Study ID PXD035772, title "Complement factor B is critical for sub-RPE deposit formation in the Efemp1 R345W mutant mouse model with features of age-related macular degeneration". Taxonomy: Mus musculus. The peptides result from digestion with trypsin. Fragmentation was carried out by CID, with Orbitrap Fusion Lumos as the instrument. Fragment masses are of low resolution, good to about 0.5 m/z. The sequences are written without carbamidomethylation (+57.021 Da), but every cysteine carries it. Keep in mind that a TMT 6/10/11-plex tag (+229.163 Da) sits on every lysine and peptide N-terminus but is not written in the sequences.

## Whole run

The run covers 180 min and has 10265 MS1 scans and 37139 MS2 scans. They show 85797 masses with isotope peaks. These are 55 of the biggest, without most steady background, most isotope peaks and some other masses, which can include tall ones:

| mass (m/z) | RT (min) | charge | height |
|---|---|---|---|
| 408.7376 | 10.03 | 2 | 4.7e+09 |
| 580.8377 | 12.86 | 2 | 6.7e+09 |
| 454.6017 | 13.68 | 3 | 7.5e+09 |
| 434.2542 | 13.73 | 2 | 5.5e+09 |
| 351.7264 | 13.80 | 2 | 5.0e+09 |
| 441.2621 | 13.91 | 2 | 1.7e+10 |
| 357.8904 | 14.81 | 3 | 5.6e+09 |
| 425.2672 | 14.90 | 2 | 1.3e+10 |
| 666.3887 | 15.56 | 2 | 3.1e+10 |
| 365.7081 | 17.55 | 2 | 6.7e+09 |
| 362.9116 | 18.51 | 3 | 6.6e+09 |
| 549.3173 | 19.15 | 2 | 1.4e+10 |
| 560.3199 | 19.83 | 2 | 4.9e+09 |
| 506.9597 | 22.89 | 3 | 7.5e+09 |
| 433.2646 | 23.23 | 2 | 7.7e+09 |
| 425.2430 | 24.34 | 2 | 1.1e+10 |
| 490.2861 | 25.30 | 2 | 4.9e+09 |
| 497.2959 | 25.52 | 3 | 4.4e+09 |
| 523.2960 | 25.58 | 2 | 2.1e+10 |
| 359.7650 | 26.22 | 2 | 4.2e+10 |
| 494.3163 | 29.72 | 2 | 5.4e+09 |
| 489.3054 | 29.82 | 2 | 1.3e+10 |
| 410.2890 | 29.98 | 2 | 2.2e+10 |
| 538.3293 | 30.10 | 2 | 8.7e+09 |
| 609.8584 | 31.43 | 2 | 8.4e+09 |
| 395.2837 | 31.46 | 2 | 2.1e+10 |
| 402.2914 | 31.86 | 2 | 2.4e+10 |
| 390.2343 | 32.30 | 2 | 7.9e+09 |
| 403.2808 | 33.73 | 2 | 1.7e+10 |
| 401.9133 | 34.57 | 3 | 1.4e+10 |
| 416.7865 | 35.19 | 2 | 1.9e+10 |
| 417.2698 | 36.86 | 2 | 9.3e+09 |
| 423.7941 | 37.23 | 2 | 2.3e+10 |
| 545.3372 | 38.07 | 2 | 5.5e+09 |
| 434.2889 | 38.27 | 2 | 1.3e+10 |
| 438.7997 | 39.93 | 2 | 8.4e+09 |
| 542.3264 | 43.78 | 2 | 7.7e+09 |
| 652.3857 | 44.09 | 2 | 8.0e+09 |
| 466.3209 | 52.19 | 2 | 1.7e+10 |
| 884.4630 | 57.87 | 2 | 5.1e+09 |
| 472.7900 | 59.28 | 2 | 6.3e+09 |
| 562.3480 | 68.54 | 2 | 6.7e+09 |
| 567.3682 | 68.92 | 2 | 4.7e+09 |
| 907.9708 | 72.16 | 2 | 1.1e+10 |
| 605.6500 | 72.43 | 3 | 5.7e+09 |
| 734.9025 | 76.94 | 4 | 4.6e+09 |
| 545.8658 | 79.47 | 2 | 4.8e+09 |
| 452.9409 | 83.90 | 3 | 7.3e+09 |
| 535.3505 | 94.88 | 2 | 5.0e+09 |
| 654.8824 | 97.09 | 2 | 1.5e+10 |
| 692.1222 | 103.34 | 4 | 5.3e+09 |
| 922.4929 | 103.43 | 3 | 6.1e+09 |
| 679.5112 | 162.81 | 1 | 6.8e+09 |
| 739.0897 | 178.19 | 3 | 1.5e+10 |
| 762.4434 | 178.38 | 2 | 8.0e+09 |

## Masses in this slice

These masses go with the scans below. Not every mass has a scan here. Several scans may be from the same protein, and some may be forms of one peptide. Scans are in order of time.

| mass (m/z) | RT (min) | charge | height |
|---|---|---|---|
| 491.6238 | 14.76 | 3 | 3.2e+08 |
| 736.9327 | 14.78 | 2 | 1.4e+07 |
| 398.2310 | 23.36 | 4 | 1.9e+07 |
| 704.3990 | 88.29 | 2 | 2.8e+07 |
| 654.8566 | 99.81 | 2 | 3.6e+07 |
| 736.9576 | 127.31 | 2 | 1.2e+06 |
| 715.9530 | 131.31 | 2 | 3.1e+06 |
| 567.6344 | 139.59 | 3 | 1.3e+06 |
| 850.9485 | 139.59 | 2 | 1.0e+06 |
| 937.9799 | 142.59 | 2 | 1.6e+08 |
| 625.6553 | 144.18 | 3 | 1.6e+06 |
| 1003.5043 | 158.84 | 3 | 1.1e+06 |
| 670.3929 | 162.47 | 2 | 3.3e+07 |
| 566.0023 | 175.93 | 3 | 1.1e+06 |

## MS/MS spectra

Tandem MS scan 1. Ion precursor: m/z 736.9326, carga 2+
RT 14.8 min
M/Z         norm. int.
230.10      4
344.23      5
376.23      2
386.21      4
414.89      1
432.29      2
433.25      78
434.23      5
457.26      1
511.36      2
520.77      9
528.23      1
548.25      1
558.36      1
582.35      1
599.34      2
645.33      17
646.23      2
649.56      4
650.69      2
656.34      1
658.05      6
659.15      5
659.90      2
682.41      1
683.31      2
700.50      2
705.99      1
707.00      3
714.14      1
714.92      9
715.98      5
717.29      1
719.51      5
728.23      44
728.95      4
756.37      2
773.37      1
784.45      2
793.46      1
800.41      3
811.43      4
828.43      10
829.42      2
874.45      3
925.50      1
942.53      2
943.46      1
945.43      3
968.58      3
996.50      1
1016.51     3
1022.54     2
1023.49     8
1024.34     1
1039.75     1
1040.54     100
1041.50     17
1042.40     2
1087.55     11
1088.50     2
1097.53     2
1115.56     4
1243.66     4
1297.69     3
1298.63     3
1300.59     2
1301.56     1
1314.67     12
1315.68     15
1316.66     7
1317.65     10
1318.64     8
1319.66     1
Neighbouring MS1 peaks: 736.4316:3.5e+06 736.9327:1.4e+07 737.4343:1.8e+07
Annotated peaks: y1 (376.23), y2 (433.25), y3 (548.25), y4 (645.33), y6 (874.45), y7 (945.43), y8 (1016.51), y9 (1087.55), b1 (386.21), b4 (599.34), b5 (700.50), b6 (828.43), b7 (925.50), b8 (1040.54), b8(2+) (520.77), b9 (1097.53), y5-NH3 (756.37), b6-NH3 (811.43), b8-NH3 (1023.49), a6 (800.41), p-H2O(2+) (728.23), y2 iso1 (434.23), y4 iso1 (646.23), b6 iso1 (829.42), b8-NH3 iso1 (1024.34), b8 iso1 (1041.50), y9 iso1 (1088.50)
Best match: RAAATQPDGK
Posterior probability: 0.99

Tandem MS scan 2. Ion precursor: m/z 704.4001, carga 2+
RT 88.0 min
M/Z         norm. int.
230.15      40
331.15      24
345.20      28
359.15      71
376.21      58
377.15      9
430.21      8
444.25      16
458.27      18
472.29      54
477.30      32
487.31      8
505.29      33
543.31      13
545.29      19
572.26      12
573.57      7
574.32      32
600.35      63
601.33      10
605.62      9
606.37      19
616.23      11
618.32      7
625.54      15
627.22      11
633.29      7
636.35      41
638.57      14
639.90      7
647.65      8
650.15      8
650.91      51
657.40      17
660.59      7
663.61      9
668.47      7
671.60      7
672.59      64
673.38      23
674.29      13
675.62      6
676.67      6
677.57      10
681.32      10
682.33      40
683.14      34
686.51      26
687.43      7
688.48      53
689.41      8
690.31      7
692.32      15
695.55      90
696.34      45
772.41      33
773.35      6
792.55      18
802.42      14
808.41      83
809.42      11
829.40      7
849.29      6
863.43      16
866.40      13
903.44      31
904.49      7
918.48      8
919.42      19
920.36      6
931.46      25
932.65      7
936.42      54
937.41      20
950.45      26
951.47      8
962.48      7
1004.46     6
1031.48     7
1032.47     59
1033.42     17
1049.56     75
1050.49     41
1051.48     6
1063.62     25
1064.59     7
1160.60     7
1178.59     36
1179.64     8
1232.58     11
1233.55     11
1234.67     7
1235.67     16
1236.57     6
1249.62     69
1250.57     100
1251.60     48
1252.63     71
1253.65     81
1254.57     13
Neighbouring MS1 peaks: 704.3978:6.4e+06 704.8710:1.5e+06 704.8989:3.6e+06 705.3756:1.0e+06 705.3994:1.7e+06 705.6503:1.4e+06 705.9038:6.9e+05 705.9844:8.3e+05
Annotated peaks: y1 (376.21), y2 (505.29), y3 (636.35), y5 (808.41), y6 (936.42), y7 (1049.56), b1 (359.15), b2 (472.29), b3 (600.35), b5 (772.41), b6 (903.44), b7 (1032.47), y2-H2O (487.31), y3-H2O (618.32), y6-H2O (918.48), y6-NH3 (919.42), y7-H2O (1031.48), a1 (331.15), a2 (444.25), a3 (572.26), a7 (1004.46), p-H2O(2+) (695.55), y1 iso1 (377.15), b3 iso1 (601.33), b5 iso1 (773.35), y5 iso1 (809.42), b6 iso1 (904.49), y6-NH3 iso1 (920.36), y6 iso1 (937.41), b7 iso1 (1033.42), y7 iso1 (1050.49)
Best match: ELQTAMEK
Posterior probability: 0.98

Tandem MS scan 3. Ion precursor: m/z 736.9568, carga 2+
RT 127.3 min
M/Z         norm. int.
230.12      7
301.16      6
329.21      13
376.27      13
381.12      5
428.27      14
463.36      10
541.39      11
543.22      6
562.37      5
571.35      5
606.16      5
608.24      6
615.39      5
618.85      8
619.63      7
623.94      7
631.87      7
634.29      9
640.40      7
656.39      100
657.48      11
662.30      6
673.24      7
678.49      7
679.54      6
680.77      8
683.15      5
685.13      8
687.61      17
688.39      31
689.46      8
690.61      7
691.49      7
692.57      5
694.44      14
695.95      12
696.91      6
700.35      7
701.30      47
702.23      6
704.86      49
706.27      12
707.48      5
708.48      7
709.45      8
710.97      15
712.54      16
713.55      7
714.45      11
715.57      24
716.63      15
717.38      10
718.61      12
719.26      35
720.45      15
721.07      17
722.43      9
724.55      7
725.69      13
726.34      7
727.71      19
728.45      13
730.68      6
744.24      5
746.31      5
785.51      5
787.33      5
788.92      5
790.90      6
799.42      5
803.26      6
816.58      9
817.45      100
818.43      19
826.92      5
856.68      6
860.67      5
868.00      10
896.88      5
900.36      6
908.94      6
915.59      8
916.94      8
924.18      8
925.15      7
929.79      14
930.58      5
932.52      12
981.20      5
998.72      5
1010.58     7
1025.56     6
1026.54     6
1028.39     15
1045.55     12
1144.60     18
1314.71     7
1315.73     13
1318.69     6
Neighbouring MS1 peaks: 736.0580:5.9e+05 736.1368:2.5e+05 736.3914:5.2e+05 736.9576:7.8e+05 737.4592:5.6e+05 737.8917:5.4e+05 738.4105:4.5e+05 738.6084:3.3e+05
Annotated peaks: y1 (376.27), y2 (463.36), y3 (562.37), y5 (720.45), y6 (817.45), y7 (932.52), y8 (1045.55), y9 (1144.60), b1 (329.21), b2 (428.27), b3 (541.39), b4 (656.39), b8 (1010.58), y6-H2O (799.42), a1 (301.16), b4 iso1 (657.48), y6 iso1 (818.43)
Best match: VVLDPTGVSK
Posterior probability: 0.99

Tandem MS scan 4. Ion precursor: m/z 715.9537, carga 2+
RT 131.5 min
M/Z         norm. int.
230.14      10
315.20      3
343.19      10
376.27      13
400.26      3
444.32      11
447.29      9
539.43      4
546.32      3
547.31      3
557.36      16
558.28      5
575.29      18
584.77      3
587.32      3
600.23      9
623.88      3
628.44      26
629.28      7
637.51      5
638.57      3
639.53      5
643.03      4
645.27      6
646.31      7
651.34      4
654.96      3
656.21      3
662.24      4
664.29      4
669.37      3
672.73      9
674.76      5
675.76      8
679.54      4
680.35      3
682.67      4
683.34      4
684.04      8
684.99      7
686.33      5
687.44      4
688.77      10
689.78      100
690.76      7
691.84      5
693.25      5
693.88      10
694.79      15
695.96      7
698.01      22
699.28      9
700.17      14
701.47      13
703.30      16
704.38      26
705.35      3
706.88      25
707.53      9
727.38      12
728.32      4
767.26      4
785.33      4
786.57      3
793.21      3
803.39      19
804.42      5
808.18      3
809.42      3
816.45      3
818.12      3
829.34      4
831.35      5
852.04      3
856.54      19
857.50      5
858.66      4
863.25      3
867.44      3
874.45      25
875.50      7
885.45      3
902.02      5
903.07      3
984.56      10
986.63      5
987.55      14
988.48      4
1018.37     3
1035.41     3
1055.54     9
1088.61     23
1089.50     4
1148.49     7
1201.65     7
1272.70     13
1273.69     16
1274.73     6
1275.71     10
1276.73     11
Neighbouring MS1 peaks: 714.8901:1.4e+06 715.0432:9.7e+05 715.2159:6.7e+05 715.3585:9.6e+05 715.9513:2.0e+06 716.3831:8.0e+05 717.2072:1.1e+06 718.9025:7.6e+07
Annotated peaks: y1 (376.27), y2 (447.29), y3 (575.29), y4 (704.38), y5 (803.39), y6 (874.45), y7 (987.55), y8 (1088.61), b1 (343.19), b2 (444.32), b3 (557.36), b4 (628.44), b5 (727.38), b6 (856.54), b7 (984.56), b8 (1055.54), y4-H2O (686.33), y5-H2O (785.33), a1 (315.20), p-H2O(2+) (706.88), b4 iso1 (629.28), y4 iso1 (705.35), b5 iso1 (728.32), y5 iso1 (804.42), y6 iso1 (875.50), y7 iso1 (988.48), y8 iso1 (1089.50)
Best match: LTLAVEQAK
Posterior probability: 0.99

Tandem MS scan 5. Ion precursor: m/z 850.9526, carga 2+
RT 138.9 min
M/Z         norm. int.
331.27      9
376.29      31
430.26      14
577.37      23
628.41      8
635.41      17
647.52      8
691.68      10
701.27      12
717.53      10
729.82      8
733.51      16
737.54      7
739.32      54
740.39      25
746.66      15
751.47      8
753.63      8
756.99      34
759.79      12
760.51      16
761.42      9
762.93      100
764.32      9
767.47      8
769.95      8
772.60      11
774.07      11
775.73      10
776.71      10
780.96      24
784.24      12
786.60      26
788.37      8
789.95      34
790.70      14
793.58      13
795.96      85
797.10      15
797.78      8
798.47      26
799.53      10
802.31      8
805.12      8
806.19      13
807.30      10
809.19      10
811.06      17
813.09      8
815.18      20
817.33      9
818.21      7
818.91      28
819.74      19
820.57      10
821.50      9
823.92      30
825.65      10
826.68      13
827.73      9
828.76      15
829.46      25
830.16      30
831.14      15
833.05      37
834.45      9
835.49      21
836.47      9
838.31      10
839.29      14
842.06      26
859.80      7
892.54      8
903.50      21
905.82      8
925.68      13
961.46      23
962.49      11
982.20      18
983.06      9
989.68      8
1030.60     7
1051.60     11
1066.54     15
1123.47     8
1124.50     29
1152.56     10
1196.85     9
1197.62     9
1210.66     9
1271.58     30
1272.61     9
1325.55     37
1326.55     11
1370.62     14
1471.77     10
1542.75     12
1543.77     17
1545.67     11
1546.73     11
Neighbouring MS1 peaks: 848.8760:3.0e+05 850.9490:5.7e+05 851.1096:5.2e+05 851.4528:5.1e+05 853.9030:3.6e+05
Annotated peaks: y1 (376.29), y4 (635.41), y5 (798.47), y6 (961.46), y7 (1124.50), y8 (1271.58), y9 (1370.62), b1 (331.27), b2 (430.26), b3 (577.37), b4 (740.39), b5 (903.50), b6 (1066.54), b7 (1123.47), b8 (1210.66), b9 (1325.55), p-H2O(2+) (842.06), y5 iso1 (799.53), y6 iso1 (962.49), y8 iso1 (1272.61), b9 iso1 (1326.55)
Best match: TVFYYYGSDK
Posterior probability: 0.99

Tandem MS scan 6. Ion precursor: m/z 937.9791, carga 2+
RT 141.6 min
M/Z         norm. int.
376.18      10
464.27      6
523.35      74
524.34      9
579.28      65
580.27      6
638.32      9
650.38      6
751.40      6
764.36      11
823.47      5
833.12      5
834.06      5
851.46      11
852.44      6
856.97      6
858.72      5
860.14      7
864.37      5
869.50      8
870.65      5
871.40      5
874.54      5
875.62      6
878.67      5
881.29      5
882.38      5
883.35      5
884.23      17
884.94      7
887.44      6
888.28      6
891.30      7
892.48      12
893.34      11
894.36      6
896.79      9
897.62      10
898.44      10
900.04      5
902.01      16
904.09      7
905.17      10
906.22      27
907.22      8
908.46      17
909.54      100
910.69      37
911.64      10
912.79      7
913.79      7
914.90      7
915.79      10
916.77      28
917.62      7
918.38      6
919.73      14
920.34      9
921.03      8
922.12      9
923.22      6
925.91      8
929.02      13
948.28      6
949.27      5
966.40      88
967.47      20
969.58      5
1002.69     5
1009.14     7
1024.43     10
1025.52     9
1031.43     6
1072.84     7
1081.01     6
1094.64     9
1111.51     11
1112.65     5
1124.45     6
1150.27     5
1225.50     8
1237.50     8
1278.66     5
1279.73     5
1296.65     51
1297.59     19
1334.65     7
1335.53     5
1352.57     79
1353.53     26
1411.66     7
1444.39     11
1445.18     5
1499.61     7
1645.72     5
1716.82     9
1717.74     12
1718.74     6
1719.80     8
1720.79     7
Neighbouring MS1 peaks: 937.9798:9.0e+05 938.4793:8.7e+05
Annotated peaks: y1 (376.18), y2 (523.35), y3 (638.32), y4 (751.40), y5 (852.44), y6 (909.54), y7 (1024.43), y8 (1111.51), y10 (1296.65), y11 (1411.66), b2 (464.27), b3 (579.28), b4 (650.38), b5 (764.36), b6 (851.46), b7 (966.40), b9 (1124.45), b10 (1237.50), b11 (1352.57), b12 (1499.61), y6-NH3 (892.48), y8-NH3 (1094.64), y10-H2O (1278.66), b11-H2O (1334.65), p-H2O(2+) (929.02), y2 iso1 (524.34), b3 iso1 (580.27), y6 iso1 (910.69), b7 iso1 (967.47), y8 iso1 (1112.65), y10-H2O iso1 (1279.73), y10 iso1 (1297.59), b11 iso1 (1353.53)
Best match: SFDANSDGTLDFK
Posterior probability: 0.99

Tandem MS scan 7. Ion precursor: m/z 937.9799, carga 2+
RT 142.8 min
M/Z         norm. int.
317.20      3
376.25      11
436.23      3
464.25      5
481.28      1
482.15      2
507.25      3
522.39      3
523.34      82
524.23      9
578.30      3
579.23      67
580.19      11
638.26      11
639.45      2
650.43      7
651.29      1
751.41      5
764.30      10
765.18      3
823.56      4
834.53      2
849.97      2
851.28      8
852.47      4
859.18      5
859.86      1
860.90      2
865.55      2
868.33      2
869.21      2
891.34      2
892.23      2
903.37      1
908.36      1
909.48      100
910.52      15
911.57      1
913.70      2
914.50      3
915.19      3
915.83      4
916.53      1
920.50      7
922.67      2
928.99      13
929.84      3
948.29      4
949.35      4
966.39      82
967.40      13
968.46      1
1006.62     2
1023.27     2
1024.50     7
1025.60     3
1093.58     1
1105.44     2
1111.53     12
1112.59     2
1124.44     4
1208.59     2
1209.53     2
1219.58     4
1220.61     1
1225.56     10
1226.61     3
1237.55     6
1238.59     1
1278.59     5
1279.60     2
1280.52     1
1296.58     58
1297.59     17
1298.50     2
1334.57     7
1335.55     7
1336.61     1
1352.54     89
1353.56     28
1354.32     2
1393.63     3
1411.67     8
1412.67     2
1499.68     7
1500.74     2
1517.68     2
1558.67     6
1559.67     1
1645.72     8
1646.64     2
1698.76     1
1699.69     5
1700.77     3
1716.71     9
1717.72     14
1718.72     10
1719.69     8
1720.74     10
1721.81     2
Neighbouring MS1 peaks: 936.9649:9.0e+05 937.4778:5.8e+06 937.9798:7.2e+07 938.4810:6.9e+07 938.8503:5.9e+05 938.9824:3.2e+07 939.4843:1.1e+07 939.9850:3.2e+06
The same precursor as scan 6. The peaks in common include that scan's y3, y4, y5, y6, y7, y8, y10 and y11.
Annotated peaks: y1 (376.25), y2 (523.34), y3 (638.26), y4 (751.41), y5 (852.47), y6 (909.48), y7 (1024.50), y8 (1111.53), y9 (1225.56), y10 (1296.58), y11 (1411.67), y12 (1558.67), b1 (317.20), b2 (464.25), b3 (579.23), b4 (650.43), b5 (764.30), b6 (851.28), b7 (966.39), b8 (1023.27), b9 (1124.44), b10 (1237.55), b11 (1352.54), b12 (1499.68), y5-H2O (834.53), y9-NH3 (1208.59), y10-H2O (1278.59), y11-H2O (1393.63), b7-H2O (948.29), b7-NH3 (949.35), b10-H2O (1219.58), b11-H2O (1334.57), a2 (436.23), p-H2O(2+) (928.99), y2 iso1 (524.23), b3 iso1 (580.19), y3 iso1 (639.45), b4 iso1 (651.29), b5 iso1 (765.18), y6 iso1 (910.52), b7 iso1 (967.40), y7 iso1 (1025.60), y8 iso1 (1112.59), y9 iso1 (1226.61), b10 iso1 (1238.59), y10 iso1 (1297.59), b11 iso1 (1353.56), y11 iso1 (1412.67), b12 iso1 (1500.74), y12 iso1 (1559.67)
Best match: SFDANSDGTLDFK
Posterior probability: 0.99

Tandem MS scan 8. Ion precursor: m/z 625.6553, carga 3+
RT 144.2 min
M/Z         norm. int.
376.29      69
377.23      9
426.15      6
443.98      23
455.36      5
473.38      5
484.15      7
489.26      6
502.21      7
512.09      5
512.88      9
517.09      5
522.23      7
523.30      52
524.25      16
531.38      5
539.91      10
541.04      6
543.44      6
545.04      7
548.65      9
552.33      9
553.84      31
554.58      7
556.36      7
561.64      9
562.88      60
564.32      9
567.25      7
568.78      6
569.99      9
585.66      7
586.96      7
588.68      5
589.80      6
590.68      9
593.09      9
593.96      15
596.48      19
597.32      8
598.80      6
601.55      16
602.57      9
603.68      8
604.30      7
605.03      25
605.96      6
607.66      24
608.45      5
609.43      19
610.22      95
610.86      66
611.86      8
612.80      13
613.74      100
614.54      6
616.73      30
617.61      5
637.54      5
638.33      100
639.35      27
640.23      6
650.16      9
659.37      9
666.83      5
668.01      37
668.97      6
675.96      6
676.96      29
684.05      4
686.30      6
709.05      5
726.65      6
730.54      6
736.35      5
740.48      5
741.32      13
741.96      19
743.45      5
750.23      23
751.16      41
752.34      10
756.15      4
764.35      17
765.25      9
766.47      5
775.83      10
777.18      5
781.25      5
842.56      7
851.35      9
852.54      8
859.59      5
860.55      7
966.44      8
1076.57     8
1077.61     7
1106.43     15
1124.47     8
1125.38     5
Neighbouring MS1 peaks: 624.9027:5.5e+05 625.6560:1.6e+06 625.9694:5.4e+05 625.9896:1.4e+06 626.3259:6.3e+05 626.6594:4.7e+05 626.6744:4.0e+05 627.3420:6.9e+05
The same neutral mass as scan 6, in a different charge state, but 3 min later. The peaks in common include scan 6's b4, b5, b6, b7, b9, y1, y2 and y3.
Annotated peaks: y1 (376.29), y2 (523.30), y3 (638.33), y6(2+) (455.36), y7(2+) (512.88), y8(2+) (556.36), y9(2+) (613.74), b4 (650.16), b5 (764.35), b6 (851.35), b7 (966.44), b9 (1124.47), b9(2+) (562.88), b11(2+) (676.96), b12(2+) (750.23), b9-H2O (1106.43), b9-H2O(2+) (553.84), b10-H2O(2+) (610.22), b11-H2O(2+) (668.01), b12-H2O(2+) (741.32), y1 iso1 (377.23), y2 iso1 (524.25), y3 iso1 (639.35), b5 iso1 (765.25), b9 iso1 (1125.38)
Best match: SFDANSDGTLDFK
Posterior probability: 0.99

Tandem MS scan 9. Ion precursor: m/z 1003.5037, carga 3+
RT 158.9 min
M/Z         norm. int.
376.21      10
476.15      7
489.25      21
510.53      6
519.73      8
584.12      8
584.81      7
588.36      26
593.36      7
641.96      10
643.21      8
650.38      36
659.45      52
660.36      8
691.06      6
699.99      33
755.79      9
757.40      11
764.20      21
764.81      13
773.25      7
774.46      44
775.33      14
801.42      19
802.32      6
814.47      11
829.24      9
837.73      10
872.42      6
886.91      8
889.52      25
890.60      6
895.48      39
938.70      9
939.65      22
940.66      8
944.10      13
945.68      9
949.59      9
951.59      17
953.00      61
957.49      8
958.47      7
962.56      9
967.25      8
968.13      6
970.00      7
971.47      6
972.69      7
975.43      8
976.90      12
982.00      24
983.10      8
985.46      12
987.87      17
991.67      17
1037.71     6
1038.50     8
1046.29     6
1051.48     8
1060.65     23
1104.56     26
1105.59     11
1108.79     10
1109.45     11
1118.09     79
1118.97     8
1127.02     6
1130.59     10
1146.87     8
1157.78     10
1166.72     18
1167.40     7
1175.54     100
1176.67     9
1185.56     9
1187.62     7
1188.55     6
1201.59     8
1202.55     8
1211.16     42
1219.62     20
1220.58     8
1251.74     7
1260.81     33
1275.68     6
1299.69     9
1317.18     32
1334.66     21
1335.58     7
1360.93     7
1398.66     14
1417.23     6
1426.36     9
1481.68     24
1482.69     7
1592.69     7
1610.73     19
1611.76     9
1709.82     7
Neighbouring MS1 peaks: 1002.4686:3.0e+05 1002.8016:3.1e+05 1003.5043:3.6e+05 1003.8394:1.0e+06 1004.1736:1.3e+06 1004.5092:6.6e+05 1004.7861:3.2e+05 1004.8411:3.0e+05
Annotated peaks: y1 (376.21), y2 (489.25), y3 (588.36), y4 (659.45), y5 (774.46), y6 (889.52), y8 (1104.56), y9 (1219.62), y10 (1334.66), y11 (1481.68), y12 (1610.73), y13 (1709.82), y18(2+) (1127.02), b5 (757.40), b6 (814.47), b7 (951.59), b7(2+) (476.15), b8 (1038.50), b8(2+) (519.73), b9 (1185.56), b9(2+) (593.36), b10 (1299.69), b10(2+) (650.38), b11 (1398.66), b11(2+) (699.99), b12(2+) (764.81), b14(2+) (895.48), b15(2+) (953.00), b17(2+) (1060.65), b18(2+) (1118.09), b19(2+) (1175.54), b20(2+) (1211.16), b21(2+) (1260.81), b22(2+) (1317.18), y6-NH3 (872.42), y9-H2O (1201.59), y12-H2O (1592.69), y15-H2O(2+) (976.90), b15-H2O(2+) (944.10), b17-H2O(2+) (1051.48), b19-H2O(2+) (1166.72), b14-NH3(2+) or b14-H2O(2+) (886.91), b18-NH3(2+) or b18-H2O(2+) (1109.45), y4 iso1 (660.36), y5 iso1 (775.33), y6 iso1 (890.60), y8 iso1 (1105.59), y9 iso1 (1220.58), y10 iso1 (1335.58), y11 iso1 (1482.69), y12 iso1 (1611.76)
Best match: SIVNNGHSFNVEFDDSQDN(deam)AVLK
Posterior probability: 0.98

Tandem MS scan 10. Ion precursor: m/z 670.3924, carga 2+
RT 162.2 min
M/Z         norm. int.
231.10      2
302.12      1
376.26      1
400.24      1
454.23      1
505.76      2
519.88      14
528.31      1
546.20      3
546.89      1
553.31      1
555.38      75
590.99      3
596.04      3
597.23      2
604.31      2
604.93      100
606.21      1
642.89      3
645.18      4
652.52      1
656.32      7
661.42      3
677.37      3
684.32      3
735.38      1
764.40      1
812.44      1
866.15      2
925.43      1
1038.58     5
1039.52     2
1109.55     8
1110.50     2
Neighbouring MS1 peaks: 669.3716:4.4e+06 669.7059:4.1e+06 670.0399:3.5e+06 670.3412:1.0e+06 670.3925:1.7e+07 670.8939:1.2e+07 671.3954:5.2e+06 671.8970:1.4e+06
Annotated peaks: y2 (231.10), y3 (302.12), y7 (684.32), b2 (400.24), b3 (528.31), b4 (656.32), b7 (925.43), b8 (1038.58), b8(2+) (519.88), b9 (1109.55), b5-H2O (735.38), p-H2O(2+) (661.42), b9 iso1 (1110.50)
Best match: AVQQPDGLAVL
Posterior probability: 0.90

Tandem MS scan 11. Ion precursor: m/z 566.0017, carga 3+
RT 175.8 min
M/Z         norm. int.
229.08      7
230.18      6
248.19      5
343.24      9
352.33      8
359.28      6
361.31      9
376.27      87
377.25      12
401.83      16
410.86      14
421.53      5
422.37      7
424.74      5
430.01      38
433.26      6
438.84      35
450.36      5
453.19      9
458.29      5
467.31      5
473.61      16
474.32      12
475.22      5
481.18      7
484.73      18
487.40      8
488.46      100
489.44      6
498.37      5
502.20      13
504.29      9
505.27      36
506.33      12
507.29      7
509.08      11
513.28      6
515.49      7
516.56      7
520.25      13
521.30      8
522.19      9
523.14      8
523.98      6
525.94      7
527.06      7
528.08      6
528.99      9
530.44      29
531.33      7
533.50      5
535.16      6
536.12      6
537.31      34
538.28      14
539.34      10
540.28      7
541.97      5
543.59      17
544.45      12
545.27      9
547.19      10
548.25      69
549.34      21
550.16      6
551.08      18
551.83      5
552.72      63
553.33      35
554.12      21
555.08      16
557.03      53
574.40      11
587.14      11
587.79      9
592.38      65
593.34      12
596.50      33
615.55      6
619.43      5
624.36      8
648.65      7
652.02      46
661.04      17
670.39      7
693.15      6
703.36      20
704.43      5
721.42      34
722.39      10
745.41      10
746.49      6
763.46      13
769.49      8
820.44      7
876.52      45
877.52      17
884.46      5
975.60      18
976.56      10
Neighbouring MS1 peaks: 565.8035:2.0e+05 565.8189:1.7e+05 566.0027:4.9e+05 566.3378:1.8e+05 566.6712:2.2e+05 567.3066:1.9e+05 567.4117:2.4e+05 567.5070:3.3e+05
Annotated peaks: y1 (376.27), y2 (505.27), y3 (592.38), y4 (721.42), y4(2+) (361.31), y5 (820.44), y5(2+) (410.86), y6(2+) (467.31), b3 (619.43), b5 (763.46), b6 (876.52), b6(2+) (438.84), b7 (975.60), b7(2+) (488.46), b8(2+) (552.72), b9(2+) (596.50), b10(2+) (661.04), y1-NH3 (359.28), y4-H2O (703.36), b5-H2O (745.41), b6-H2O(2+) (430.01), b10-H2O(2+) (652.02), y1 iso1 (377.25), y3 iso1 (593.34), y4 iso1 (722.39), b5-H2O iso1 (746.49), b6 iso1 (877.52), b7 iso1 (976.56)
Best match: YILGSIVESEK
Posterior probability: 0.99

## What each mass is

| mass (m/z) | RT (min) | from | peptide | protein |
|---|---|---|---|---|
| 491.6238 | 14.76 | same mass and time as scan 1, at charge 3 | RAAATQPDGK | Snd1 |
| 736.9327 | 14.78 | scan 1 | RAAATQPDGK | Snd1 |
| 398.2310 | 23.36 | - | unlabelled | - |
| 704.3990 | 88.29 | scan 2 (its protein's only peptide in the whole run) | ELQTAMEK | Mpp2 (rests on one peptide) |
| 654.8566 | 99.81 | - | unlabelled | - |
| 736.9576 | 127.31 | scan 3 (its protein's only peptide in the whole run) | VVLDPTGVSK | Trnau1ap (rests on one peptide) |
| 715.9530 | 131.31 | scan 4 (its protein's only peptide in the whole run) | LTLAVEQAK | Actr5 (rests on one peptide) |
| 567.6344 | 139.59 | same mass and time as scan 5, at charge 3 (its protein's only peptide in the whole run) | TVFYYYGSDK | Skap2 (rests on one peptide) |
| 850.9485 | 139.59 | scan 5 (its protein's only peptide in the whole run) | TVFYYYGSDK | Skap2 (rests on one peptide) |
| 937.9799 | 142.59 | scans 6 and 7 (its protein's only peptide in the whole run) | SFDANSDGTLDFK | Rcvrn (rests on one peptide) |
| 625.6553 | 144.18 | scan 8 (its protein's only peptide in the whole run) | SFDANSDGTLDFK | Rcvrn (rests on one peptide) |
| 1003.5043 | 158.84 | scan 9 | SIVNNGHSFNVEFDDSQDN(deam)AVLK | Ca2 |
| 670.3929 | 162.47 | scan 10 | AVQQPDGLAVL | Ca2 |
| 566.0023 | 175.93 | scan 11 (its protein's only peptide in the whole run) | YILGSIVESEK | Arhgef10 (rests on one peptide) |

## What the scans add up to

- Scans 9 and 10: 2 peptides of Carbonic anhydrase 2 (Ca2, P00920). These scans cover residues 58-80 and 133-143 of its 260 residues.